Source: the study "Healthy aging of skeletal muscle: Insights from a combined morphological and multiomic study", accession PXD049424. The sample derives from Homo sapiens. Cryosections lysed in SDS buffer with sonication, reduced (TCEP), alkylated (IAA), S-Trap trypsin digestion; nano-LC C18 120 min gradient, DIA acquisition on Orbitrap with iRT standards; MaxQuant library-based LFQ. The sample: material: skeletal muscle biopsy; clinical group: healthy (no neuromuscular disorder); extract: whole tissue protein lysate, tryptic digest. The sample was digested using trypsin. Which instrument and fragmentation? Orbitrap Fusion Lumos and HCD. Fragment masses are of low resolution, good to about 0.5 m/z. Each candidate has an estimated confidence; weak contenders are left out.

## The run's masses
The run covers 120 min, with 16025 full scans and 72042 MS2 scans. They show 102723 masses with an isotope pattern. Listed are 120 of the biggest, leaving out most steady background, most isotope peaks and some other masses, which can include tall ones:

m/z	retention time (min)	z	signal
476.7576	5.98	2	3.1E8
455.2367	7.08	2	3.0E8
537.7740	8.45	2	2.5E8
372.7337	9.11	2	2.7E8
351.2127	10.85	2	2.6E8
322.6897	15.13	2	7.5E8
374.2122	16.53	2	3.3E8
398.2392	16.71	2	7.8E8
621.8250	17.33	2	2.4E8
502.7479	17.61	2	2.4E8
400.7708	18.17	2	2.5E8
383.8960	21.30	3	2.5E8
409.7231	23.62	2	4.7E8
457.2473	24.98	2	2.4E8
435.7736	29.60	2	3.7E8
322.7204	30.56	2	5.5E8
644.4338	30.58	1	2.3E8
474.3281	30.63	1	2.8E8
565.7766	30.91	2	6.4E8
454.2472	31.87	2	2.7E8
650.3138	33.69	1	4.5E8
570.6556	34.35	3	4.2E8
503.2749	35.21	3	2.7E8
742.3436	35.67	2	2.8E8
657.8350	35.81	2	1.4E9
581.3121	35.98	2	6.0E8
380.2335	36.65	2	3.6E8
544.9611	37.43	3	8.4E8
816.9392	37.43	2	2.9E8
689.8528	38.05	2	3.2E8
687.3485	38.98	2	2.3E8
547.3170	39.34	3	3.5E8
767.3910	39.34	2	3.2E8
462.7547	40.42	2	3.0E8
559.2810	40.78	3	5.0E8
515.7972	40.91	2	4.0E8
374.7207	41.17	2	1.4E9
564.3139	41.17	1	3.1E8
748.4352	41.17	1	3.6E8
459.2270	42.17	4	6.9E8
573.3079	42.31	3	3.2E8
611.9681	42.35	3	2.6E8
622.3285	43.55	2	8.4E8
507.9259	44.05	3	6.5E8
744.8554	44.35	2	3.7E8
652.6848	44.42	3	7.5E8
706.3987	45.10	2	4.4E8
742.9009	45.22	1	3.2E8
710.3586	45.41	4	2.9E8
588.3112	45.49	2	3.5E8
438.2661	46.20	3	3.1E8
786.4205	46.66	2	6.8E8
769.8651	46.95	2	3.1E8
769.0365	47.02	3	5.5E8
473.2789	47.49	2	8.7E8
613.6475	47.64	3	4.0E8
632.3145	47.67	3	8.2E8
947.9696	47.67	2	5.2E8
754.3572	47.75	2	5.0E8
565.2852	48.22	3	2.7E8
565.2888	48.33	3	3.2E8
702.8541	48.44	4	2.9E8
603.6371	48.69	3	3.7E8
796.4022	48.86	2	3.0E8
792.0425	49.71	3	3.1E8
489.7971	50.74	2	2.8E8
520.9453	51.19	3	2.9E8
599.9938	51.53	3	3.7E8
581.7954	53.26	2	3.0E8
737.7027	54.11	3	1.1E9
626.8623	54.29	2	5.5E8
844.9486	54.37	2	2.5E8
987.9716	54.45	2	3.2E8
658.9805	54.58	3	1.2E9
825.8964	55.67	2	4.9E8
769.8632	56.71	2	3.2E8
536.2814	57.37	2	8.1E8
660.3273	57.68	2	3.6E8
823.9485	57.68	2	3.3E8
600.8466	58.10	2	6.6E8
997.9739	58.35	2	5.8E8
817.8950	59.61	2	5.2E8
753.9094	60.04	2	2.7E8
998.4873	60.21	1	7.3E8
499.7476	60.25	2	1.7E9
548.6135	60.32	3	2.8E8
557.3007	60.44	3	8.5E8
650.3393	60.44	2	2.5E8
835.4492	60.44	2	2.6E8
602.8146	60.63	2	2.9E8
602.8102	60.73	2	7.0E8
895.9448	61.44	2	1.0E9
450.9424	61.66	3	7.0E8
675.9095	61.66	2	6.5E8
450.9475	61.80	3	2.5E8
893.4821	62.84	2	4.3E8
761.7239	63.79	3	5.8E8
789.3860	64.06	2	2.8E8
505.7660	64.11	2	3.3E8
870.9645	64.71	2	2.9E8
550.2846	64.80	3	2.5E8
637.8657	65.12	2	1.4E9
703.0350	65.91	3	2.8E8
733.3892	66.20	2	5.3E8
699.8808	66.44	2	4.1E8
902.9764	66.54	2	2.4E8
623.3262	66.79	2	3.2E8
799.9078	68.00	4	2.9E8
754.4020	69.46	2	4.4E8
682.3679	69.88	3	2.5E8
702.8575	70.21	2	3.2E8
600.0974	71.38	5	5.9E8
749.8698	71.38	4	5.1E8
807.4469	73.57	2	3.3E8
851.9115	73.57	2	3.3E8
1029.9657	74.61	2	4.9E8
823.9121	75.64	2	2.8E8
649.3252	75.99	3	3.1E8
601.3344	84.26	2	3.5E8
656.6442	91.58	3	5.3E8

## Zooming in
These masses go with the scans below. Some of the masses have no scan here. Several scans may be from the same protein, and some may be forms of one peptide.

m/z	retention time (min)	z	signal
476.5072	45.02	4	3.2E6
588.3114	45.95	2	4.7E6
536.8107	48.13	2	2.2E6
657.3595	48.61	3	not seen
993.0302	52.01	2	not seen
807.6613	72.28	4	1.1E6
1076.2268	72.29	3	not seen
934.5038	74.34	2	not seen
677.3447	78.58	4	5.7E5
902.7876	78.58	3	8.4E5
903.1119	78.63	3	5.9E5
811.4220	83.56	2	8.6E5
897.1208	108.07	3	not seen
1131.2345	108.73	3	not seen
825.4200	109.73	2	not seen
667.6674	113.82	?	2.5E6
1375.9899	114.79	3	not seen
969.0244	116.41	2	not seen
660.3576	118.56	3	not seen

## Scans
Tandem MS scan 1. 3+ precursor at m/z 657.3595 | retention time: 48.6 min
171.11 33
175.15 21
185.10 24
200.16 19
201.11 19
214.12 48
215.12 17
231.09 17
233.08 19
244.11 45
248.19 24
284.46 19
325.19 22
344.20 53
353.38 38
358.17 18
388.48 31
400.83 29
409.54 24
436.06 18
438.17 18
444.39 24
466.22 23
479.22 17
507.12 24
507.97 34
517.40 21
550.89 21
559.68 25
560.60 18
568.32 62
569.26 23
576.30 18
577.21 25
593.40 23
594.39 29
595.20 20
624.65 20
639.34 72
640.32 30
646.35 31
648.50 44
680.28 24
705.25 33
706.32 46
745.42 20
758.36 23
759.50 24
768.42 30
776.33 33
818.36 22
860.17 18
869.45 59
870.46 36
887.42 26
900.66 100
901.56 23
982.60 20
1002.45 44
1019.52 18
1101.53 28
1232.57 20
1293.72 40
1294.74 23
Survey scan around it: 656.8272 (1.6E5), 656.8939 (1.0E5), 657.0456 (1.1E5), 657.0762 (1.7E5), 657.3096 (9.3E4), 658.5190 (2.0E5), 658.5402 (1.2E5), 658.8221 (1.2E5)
Matched peaks: nothing assigned
Peptide matches: not identified

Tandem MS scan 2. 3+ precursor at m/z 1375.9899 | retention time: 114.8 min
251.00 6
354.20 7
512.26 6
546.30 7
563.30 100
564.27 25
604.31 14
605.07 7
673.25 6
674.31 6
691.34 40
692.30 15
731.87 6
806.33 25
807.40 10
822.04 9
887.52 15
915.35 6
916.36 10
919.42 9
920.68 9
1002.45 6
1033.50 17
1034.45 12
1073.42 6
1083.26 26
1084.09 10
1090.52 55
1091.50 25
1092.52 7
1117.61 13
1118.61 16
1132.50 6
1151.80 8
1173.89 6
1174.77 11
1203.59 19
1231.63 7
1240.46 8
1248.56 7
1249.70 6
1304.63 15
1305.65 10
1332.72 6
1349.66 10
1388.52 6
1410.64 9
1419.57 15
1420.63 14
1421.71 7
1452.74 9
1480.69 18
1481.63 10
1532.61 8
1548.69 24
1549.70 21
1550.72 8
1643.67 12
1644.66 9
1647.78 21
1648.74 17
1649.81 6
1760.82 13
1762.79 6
Matched peaks: 563.30 [y4], 691.34 [y5], 806.33 [y6], 919.42 [y7], 1033.50 [y8], 1090.52 [y9], 1203.59 [y10], 1304.63 [y11], 1419.57 [y12], 1548.69 [y13], 1647.78 [y14], 1760.82 [y15], 1388.52 [y23²⁺], 251.00 [b2], 604.31 [b5], 915.35 [b8], 1002.45 [b9], 1248.56 [b11], 1349.66 [b12], 1480.69 [b13], 1643.67 [b14], 1083.26 [b18²⁺], 674.31 [y5-NH3], 1073.42 [y9-NH3], 1231.63 [b11-NH3], 1332.72 [b12-NH3], 1117.61 [b10 or b19-H2O²⁺], 1452.74 [b25-H2O²⁺ or a13], 564.27 [y4 M+1], 692.30 [y5 M+1], 807.40 [y6 M+1], 1034.45 [y8 M+1], 1091.50 [y9 M+1], 1249.70 [b11 M+1], 1305.65 [y11 M+1], 1420.63 [y12 M+1], 1481.63 [b13 M+1], 1549.70 [y13 M+1], 1644.66 [b14 M+1], 1648.74 [y14 M+1]
Peptide matches:
1) HLPQQPTLSDMTMYEMNFSLLVEDTLGNIDQPQYR at M+1 (0.98)

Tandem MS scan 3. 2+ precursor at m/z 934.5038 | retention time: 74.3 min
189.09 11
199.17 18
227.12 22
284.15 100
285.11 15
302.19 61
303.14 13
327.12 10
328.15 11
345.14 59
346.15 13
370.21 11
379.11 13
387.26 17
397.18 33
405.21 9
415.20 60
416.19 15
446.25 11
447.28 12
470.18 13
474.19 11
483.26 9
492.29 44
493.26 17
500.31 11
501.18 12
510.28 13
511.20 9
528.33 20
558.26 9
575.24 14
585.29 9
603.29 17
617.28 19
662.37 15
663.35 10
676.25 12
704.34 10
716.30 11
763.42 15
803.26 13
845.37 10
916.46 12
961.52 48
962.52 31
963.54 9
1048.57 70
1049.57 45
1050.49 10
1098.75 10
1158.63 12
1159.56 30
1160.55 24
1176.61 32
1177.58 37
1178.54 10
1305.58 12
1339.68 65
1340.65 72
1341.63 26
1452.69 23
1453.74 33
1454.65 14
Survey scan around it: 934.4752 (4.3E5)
Matched peaks: 345.14 [y3], 492.29 [y4], 662.37 [y6], 763.42 [y7], 961.52 [y9], 1048.57 [y10], 1177.58 [y11], 1340.65 [y12], 1453.74 [y13], 189.09 [b2], 302.19 [b3], 415.20 [b4], 528.33 [b5], 327.12 [y3-H2O], 328.15 [y3-NH3], 474.19 [y4-H2O], 1159.56 [y11-H2O], 284.15 [b3-H2O], 397.18 [b4-H2O], 510.28 [b5-H2O], 387.26 [a4], 500.31 [a5], 416.19 [b4 M+1], 493.26 [y4 M+1], 962.52 [y9 M+1], 1049.57 [y10 M+1], 1178.54 [y11 M+1], 1341.63 [y12 M+1], 1454.65 [y13 M+1]
Peptide matches:
1) STLLLYQ(+0.98)SPTTGLFPTK (0.80)
2) STLLLYQSPTTGLFPTK at M+1 (0.10)
Deamidation and a 13C precursor both add about 1 Da.

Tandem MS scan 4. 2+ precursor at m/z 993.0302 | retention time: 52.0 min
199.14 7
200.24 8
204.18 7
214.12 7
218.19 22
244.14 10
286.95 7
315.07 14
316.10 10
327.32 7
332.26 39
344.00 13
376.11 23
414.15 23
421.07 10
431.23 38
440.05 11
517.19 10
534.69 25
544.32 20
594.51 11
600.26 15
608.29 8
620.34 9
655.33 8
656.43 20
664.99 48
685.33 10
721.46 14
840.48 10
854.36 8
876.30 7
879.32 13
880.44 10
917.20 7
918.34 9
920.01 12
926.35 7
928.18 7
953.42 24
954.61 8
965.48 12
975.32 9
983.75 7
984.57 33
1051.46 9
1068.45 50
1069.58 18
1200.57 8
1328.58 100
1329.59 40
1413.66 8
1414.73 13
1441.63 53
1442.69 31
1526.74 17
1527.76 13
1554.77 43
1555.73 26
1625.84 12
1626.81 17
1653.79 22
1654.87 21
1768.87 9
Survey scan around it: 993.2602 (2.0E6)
Matched peaks: 218.19 [y2], 332.26 [y3], 431.23 [y4], 544.32 [y5], 517.19 [y9²⁺], 655.33 [b5], 840.48 [b7], 953.42 [b8], 1068.45 [b9], 534.69 [b9²⁺], 1328.58 [b11], 664.99 [b11²⁺], 1441.63 [b12], 1554.77 [b13], 1653.79 [b14], 920.01 [b16²⁺], 200.24 [y2-H2O], 315.07 [y3-NH3], 414.15 [y4-NH3], 1051.46 [b9-NH3], 1413.66 [a12], 1526.74 [a13], 1625.84 [a14], 954.61 [b8 M+1], 1069.58 [b9 M+1], 1329.59 [b11 M+1], 1442.69 [b12 M+1], 1555.73 [b13 M+1], 1654.87 [b14 M+1]
Peptide matches:
1) RLQEQNAIDMEIIVNAK (0.99)

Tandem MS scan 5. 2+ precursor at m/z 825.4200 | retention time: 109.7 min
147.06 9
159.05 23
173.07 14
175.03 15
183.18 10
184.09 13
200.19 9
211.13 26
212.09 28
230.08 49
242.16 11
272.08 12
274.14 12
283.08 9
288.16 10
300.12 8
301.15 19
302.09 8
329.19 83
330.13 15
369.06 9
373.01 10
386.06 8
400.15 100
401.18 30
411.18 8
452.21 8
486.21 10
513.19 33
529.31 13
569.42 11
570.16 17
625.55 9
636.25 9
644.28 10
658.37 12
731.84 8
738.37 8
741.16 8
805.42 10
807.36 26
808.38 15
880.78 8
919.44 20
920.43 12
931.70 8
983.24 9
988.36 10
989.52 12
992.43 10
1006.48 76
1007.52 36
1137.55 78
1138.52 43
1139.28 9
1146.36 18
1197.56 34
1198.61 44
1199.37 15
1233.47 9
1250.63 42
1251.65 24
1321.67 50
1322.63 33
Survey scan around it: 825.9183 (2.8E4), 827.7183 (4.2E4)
Matched peaks: 175.03 [y1], 288.16 [y2], 529.31 [y4], 658.37 [y5], 805.42 [y6], 919.44 [y7], 1006.48 [y8], 1137.55 [y9], 569.42 [y9²⁺], 1250.63 [y10], 1321.67 [y11], 173.07 [b2], 230.08 [b3], 329.19 [b4], 400.15 [b5], 513.19 [b6], 644.28 [b7], 992.43 [b10], 989.52 [y8-NH3], 212.09 [b3-H2O], 301.15 [a4], 920.43 [y7 M+1], 1007.52 [y8 M+1], 1138.52 [y9 M+1], 1251.65 [y10 M+1], 1322.63 [y11 M+1]
Peptide matches:
1) (+27.99)-GSGVALMSNFEQLLR (0.85)
2) none of these (0.15)

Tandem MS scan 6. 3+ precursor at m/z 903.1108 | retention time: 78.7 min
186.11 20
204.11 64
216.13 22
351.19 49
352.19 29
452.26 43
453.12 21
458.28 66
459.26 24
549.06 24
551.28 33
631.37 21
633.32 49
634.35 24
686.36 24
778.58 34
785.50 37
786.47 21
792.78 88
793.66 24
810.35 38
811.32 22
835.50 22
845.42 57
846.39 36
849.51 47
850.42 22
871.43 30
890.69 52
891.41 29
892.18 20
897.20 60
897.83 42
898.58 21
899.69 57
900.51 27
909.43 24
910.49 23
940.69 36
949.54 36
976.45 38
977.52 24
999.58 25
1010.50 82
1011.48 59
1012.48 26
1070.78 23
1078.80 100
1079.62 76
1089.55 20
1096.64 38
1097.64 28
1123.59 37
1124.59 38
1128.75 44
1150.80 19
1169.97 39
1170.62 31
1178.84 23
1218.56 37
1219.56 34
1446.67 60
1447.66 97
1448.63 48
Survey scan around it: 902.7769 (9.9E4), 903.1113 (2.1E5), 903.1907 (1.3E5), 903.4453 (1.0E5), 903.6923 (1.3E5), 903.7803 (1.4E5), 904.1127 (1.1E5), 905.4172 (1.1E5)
Matched peaks: nothing assigned
Peptide matches: unknown

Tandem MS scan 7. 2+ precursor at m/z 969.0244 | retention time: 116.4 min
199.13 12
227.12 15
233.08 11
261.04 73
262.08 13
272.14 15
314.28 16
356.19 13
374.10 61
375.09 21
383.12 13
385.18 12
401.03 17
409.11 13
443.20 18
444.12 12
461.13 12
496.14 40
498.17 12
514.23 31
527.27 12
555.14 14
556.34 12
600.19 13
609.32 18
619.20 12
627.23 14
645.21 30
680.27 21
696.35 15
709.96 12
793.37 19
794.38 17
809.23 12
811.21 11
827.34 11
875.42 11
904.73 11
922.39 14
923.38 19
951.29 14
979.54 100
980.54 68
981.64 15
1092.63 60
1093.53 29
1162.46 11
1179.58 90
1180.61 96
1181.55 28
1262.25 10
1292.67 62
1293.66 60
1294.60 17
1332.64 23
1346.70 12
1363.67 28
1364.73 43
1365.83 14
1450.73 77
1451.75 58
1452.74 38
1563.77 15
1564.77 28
Matched peaks: 262.08 [y2], 409.11 [y3], 496.14 [y4], 609.32 [y5], 680.27 [y6], 793.37 [y7], 922.39 [y8], 979.54 [y9], 1092.63 [y10], 1179.58 [y11], 1292.67 [y12], 1363.67 [y13], 1450.73 [y14], 1563.77 [y15], 261.04 [b2], 374.10 [b3], 645.21 [b6], 1346.70 [y13-NH3], 356.19 [b3-H2O], 627.23 [b6-H2O], 827.34 [b8-H2O], 233.08 [a2], 375.09 [b3 M+1], 980.54 [y9 M+1], 1093.53 [y10 M+1], 1293.66 [y12 M+1], 1451.75 [y14 M+1]
Peptide matches:
1) MELLSALSLGELALSFSR (0.99)

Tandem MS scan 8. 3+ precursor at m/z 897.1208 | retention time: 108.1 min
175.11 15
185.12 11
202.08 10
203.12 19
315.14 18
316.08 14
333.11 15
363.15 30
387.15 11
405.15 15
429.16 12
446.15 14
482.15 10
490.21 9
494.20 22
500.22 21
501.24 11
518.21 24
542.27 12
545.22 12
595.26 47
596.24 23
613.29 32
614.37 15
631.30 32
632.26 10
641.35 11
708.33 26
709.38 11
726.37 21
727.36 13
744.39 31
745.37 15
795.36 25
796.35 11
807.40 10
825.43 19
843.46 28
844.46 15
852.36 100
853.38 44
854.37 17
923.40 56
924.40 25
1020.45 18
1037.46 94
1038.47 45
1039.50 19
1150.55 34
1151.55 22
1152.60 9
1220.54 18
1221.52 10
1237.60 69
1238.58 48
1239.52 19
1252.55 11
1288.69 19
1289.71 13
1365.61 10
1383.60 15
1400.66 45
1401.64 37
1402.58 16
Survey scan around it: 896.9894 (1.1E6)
Matched peaks: 363.15 [y3], 494.20 [y4], 595.26 [y5], 708.33 [y6], 795.36 [y7], 852.36 [y8], 923.40 [y9], 1037.46 [y10], 1150.55 [y11], 1237.60 [y12], 1400.66 [y13], 203.12 [b2], 405.15 [b4], 518.21 [b5], 631.30 [b6], 744.39 [b7], 843.46 [b8], 1288.69 [b12], 1220.54 [y12-NH3], 1383.60 [y13-NH3], 185.12 [b2-H2O], 387.15 [b4-H2O], 500.22 [b5-H2O], 613.29 [b6-H2O], 825.43 [b8-H2O], 175.11 [a2], 490.21 [a5], 726.37 [b13²⁺ or b7-H2O], 1020.45 [y10-NH3 or y19-H2O²⁺], 596.24 [y5 M+1], 614.37 [b6-H2O M+1], 632.26 [b6 M+1], 709.38 [y6 M+1], 745.37 [b7 M+1], 796.35 [y7 M+1], 844.46 [b8 M+1], 853.38 [y8 M+1], 924.40 [y9 M+1], 1038.47 [y10 M+1], 1151.55 [y11 M+1], 1221.52 [y12-NH3 M+1], 1238.58 [y12 M+1], 1289.71 [b12 M+1], 1401.64 [y13 M+1]
Peptide matches:
1) TTSDLLLVMSNLYSLNAGSLTMSEK at M+1 (0.80)
2) TTSDLLLVMSNLYSLN(+0.98)AGSLTMSEK (0.05)

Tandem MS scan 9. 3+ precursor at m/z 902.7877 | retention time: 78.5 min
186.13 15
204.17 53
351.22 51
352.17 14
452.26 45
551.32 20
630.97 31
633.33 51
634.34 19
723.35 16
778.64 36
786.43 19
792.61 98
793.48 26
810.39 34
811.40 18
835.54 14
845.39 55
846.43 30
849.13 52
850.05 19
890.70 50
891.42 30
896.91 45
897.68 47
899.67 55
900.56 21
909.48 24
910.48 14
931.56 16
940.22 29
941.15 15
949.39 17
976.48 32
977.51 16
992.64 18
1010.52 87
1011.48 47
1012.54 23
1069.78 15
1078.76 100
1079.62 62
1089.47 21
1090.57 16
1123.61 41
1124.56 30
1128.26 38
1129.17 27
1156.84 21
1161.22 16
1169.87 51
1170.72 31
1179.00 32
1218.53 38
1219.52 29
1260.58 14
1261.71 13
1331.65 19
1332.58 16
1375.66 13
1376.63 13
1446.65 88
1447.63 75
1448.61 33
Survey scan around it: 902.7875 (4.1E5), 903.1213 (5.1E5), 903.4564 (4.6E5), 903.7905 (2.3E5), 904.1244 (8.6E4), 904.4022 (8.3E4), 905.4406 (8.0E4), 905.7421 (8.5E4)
Matched peaks: 204.17 [y2], 351.22 [y3], 452.26 [y4], 551.32 [y5], 723.35 [y7], 810.39 [y8], 909.48 [y9], 1010.52 [y10], 1123.61 [y11], 1260.58 [y12], 630.97 [y12²⁺], 1375.66 [y13], 931.56 [y17²⁺], 633.33 [b5], 845.39 [b7], 976.48 [b8], 1089.47 [b9], 1218.53 [b10], 1331.65 [b11], 1446.65 [b12], 792.61 [b13²⁺], 849.13 [b14²⁺], 899.67 [b15²⁺], 949.39 [b16²⁺], 992.64 [b17²⁺], 1078.76 [b19²⁺], 1128.26 [b20²⁺], 1179.00 [b21²⁺], 786.43 [b21³⁺], 186.13 [y2-H2O], 891.42 [y9-H2O], 940.22 [b16-H2O²⁺], 896.91 [prec-H2O³⁺], 352.17 [y3 M+1], 634.34 [b5 M+1], 811.40 [y8 M+1], 846.43 [b7 M+1], 910.48 [y9 M+1], 977.51 [b8 M+1], 1011.48 [y10 M+1], 1090.57 [b9 M+1], 1124.56 [y11 M+1], 1219.52 [b10 M+1], 1261.71 [y12 M+1], 1332.58 [b11 M+1], 1376.63 [y13 M+1], 1447.63 [b12 M+1]
Peptide matches:
1) RFESIPDMLELDHLTVSGDVTFGK (0.99)

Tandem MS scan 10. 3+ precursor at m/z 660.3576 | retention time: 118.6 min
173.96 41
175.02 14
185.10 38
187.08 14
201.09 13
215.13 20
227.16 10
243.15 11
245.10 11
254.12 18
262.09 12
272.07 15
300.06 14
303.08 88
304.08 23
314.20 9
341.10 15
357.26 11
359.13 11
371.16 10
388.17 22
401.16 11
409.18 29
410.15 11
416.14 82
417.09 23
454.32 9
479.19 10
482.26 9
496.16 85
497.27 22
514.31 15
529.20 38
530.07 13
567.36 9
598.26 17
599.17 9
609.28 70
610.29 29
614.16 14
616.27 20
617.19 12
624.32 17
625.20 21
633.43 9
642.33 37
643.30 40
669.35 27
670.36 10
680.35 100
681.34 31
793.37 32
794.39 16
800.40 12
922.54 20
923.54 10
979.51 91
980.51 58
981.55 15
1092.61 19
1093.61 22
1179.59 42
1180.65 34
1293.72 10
Compared with scan 7, this peptide measures about 42.02 Da heavier. Recurring here: scan 7's y4, y5, y6, y7, y8, y9, y10 and y11. Shifted by that mass: scan 7's b2 to 303.08, b3 to 416.14.
Matched peaks: 262.09 [y2], 409.18 [y3], 496.16 [y4], 609.28 [y5], 680.35 [y6], 793.37 [y7], 922.54 [y8], 979.51 [y9], 1092.61 [y10], 1179.59 [y11], 173.96 [b1], 303.08 [b2], 416.14 [b3], 616.27 [b5], 800.40 [b7], 245.10 [y2-NH3], 479.19 [y4-NH3], 598.26 [b5-H2O], 669.35 [b6-H2O], 388.17 [a3], 529.20 [b4 or b10²⁺], 410.15 [y3 M+1], 417.09 [b3 M+1], 497.27 [y4 M+1], 610.29 [y5 M+1], 670.36 [b6-H2O M+1], 681.34 [y6 M+1], 794.39 [y7 M+1], 923.54 [y8 M+1], 980.51 [y9 M+1], 1180.65 [y11 M+1]
Peptide matches:
1) (+42.01)-MELLSALSLGELALSFSR (0.99)

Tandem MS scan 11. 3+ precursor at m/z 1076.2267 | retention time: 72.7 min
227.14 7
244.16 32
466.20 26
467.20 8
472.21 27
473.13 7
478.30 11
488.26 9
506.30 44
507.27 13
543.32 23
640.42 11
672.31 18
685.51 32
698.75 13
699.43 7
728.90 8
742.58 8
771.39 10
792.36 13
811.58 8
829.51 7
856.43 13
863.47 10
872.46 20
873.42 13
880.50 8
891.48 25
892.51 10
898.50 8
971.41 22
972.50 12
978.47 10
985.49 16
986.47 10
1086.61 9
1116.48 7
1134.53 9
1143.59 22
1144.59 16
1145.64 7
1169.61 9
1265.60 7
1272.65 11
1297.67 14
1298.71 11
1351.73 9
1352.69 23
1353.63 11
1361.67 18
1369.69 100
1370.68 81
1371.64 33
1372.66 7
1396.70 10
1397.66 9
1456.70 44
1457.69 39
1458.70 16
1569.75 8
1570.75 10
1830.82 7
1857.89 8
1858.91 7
Matched peaks: 244.16 [y2], 472.21 [y4], 543.32 [y5], 672.31 [y6], 771.39 [y7], 872.46 [y8], 985.49 [y9], 1086.61 [y10], 1143.59 [y11], 1272.65 [y12], 1369.69 [y13], 685.51 [y13²⁺], 1456.70 [y14], 728.90 [y14²⁺], 1569.75 [y15], 1830.82 [y18], 1361.67 [y27²⁺], 506.30 [b4], 856.43 [b8], 971.41 [b9], 1169.61 [b11], 1297.67 [b12], 1396.70 [b13], 698.75 [b13²⁺], 742.58 [b14²⁺], 1570.75 [b15], 1857.89 [b18], 978.47 [b19²⁺], 227.14 [y2-NH3], 1351.73 [y13-H2O], 863.47 [y17-H2O²⁺], 488.26 [b4-H2O], 478.30 [a4], 473.13 [y4 M+1], 507.27 [b4 M+1], 873.42 [y8 M+1], 972.50 [b9 M+1], 986.47 [y9 M+1], 1144.59 [y11 M+1], 1298.71 [b12 M+1], 1370.68 [y13 M+1], 1397.66 [b13 M+1], 1457.69 [y14 M+1], 1858.91 [b18 M+1]
Peptide matches:
1) KYTLPPGVDPTQVSSSLSPEGTLTVEAPMPK (0.99)

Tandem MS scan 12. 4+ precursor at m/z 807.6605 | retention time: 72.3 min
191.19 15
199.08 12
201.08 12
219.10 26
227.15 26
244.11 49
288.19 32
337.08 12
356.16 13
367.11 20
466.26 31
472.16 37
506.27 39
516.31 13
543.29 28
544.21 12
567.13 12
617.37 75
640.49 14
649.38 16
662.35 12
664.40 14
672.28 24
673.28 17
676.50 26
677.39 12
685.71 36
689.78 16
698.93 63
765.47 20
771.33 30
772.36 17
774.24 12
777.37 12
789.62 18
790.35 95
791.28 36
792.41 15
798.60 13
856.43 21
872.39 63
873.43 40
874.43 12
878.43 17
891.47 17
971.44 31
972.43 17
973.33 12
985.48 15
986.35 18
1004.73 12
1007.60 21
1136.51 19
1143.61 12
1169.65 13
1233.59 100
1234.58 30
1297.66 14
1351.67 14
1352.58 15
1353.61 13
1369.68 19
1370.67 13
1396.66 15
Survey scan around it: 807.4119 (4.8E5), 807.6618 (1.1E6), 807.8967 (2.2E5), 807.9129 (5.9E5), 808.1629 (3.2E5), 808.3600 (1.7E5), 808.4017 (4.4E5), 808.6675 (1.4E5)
Matched peaks: 244.11 [y2], 472.16 [y4], 543.29 [y5], 672.28 [y6], 771.33 [y7], 872.39 [y8], 985.48 [y9], 1143.61 [y11], 1369.68 [y13], 506.27 [b4], 856.43 [b8], 971.44 [b9], 1297.66 [b12], 649.38 [b12²⁺], 1396.66 [b13], 698.93 [b13²⁺], 1351.67 [y13-H2O], 544.21 [y5 M+1], 772.36 [y7 M+1], 873.43 [y8 M+1], 972.43 [b9 M+1], 1370.67 [y13 M+1]
Peptide matches:
1) KYTLPPGVDPTQVSSSLSPEGTLTVEAPMPK at M+1 (0.70)
2) none of these (0.30)

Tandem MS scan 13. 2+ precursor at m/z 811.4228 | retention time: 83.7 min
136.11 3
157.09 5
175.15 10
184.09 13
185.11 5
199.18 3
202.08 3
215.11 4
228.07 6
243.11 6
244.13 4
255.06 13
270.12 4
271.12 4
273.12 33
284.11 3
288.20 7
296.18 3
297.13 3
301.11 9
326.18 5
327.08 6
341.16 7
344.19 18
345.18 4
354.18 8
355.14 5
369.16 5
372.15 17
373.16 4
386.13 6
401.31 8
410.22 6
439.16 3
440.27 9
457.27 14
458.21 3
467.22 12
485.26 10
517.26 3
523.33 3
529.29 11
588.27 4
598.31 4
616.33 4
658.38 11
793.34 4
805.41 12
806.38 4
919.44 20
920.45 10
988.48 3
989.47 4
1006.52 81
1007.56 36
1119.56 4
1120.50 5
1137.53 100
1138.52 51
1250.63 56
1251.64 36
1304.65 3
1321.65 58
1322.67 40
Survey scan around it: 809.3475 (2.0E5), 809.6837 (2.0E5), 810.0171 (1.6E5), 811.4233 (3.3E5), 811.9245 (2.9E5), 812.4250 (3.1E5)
Against scan 5, this peptide measures about 27.99 Da lighter. Shared peaks include that scan's y4, y5, y6, y7, y8, y9, y10 and y11. Moved by the same mass: that scan's b3 to 202.08, b4 to 301.11, b5 to 372.15, b6 to 485.26, b7 to 616.33.
Matched peaks: 175.15 [y1], 288.20 [y2], 401.31 [y3], 529.29 [y4], 658.38 [y5], 805.41 [y6], 919.44 [y7], 1006.52 [y8], 1137.53 [y9], 1250.63 [y10], 1321.65 [y11], 202.08 [b3], 301.11 [b4], 372.15 [b5], 485.26 [b6], 616.33 [b7], 157.09 [y1-H2O], 270.12 [y2-H2O], 271.12 [y2-NH3], 988.48 [y8-H2O], 989.47 [y8-NH3], 1119.56 [y9-H2O], 1120.50 [y9-NH3], 1304.65 [y11-NH3], 184.09 [b3-H2O], 284.11 [b4-NH3], 354.18 [b5-H2O], 467.22 [b6-H2O], 598.31 [b7-H2O], 273.12 [a4], 344.19 [a5], 457.27 [a6], 588.27 [a7], 373.16 [b5 M+1], 806.38 [y6 M+1], 920.45 [y7 M+1], 1007.56 [y8 M+1], 1138.52 [y9 M+1], 1251.64 [y10 M+1], 1322.67 [y11 M+1]
Peptide matches:
1) GSGVALMSNFEQLLR (0.99)

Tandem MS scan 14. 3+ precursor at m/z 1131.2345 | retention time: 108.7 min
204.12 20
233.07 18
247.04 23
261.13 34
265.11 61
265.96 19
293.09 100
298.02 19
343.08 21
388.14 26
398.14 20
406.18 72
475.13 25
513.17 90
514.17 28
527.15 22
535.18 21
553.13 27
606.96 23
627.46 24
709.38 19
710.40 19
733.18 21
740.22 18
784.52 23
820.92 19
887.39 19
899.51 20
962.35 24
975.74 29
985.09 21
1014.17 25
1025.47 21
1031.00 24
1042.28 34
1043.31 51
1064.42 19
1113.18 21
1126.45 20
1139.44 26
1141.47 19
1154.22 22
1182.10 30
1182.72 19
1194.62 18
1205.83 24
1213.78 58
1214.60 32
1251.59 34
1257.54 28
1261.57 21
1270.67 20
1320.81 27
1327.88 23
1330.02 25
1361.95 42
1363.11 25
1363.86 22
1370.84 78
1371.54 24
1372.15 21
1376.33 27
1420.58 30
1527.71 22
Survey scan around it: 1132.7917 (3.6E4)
Matched peaks: 204.12 [y2], 513.17 [y5], 887.39 [y8], 1251.59 [y11], 1527.71 [y13], 820.92 [y14²⁺], 1014.17 [y18²⁺], 1042.28 [y19²⁺], 733.18 [y20³⁺], 1213.78 [y22²⁺], 1370.84 [y25²⁺], 1420.58 [y26²⁺], 293.09 [b2], 406.18 [b3], 553.13 [b4], 398.14 [y4-H2O], 388.14 [b3-H2O], 535.18 [b4-H2O], 1064.42 [b9-NH3], 265.11 [a2], 514.17 [y5 M+1]
Peptide matches:
1) EYIFVSNIDNLGATVDLYILNHLM(+15.99)NPPN(+0.98)GK (0.95)

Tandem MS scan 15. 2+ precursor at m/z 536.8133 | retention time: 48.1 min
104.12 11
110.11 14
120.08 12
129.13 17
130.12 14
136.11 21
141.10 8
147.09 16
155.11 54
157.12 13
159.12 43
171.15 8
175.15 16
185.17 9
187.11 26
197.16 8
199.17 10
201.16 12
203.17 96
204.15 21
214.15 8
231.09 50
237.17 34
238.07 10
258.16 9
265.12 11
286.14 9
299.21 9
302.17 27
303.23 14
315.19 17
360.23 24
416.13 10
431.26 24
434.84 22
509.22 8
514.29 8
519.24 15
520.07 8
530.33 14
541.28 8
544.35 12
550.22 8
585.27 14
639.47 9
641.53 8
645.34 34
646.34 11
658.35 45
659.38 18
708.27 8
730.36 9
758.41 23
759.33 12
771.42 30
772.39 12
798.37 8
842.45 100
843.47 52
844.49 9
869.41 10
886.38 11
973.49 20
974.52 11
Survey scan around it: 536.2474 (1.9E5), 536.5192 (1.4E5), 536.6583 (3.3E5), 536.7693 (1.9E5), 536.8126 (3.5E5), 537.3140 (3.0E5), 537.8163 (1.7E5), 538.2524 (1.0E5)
Matched peaks: 147.09 [y1], 204.15 [y2], 303.23 [y3], 360.23 [y4], 431.26 [y5], 544.35 [y6], 658.35 [y7], 771.42 [y8], 842.45 [y9], 973.49 [y10], 231.09 [b2], 302.17 [b3], 869.41 [b9], 129.13 [y1-H2O], 187.11 [y2-NH3], 286.14 [y3-NH3], 214.15 [b2-NH3], 203.17 [a2], 104.12 [imm M], 659.38 [y7 M+1], 772.39 [y8 M+1], 843.47 [y9 M+1], 974.52 [y10 M+1]
Peptide matches:
1) VMAINLAGVGK (0.90)

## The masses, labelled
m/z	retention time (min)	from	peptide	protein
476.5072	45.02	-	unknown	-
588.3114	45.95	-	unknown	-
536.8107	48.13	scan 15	VMAINLAGVGK	-
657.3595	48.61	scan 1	unknown	-
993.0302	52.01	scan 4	RLQEQNAIDMEIIVNAK	UGP2
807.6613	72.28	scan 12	KYTLPPGVDPTQVSSSLSPEGTLTVEAPMPK at M+1 (uncertain)	HSPB1, if the peptide is right
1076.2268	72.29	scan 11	KYTLPPGVDPTQVSSSLSPEGTLTVEAPMPK	HSPB1
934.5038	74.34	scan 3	STLLLYQ(+0.98)SPTTGLFPTK (uncertain)	PHKB
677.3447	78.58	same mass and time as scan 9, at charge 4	RFESIPDMLELDHLTVSGDVTFGK	UGP2
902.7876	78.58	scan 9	RFESIPDMLELDHLTVSGDVTFGK	UGP2
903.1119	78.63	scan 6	unknown	-
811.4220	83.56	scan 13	GSGVALMSNFEQLLR	TMEM38A
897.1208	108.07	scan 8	TTSDLLLVMSNLYSLNAGSLTMSEK at M+1 (modification uncertain)	UGP2
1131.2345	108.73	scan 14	EYIFVSNIDNLGATVDLYILNHLM(+15.99)NPPN(+0.98)GK	UGP2
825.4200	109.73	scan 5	(+27.99)-GSGVALMSNFEQLLR	TMEM38A
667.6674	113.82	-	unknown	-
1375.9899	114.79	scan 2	HLPQQPTLSDMTMYEMNFSLLVEDTLGNIDQPQYR at M+1	PHKB
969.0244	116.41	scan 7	MELLSALSLGELALSFSR	TMEM38A
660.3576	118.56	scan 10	(+42.01)-MELLSALSLGELALSFSR	TMEM38A

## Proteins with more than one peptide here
- Scans 2 and 3: 2 peptides of Phosphorylase b kinase regulatory subunit beta (PHKB, Q93100). These scans cover residues 58-74 and 962-996 of its 1093 residues.
- Scans 4, 8, 9 and 14: 4 peptides of UTP--glucose-1-phosphate uridylyltransferase (UGP2, Q16851). These scans cover residues 245-274, 341-357, 397-421 and 445-468 of its 508 residues.
- Scans 5, 7, 10 and 13: 2 peptides of Trimeric intracellular cation channel type A (TMEM38A, Q9H6F2). These scans cover residues 1-18 and 156-170 of its 299 residues.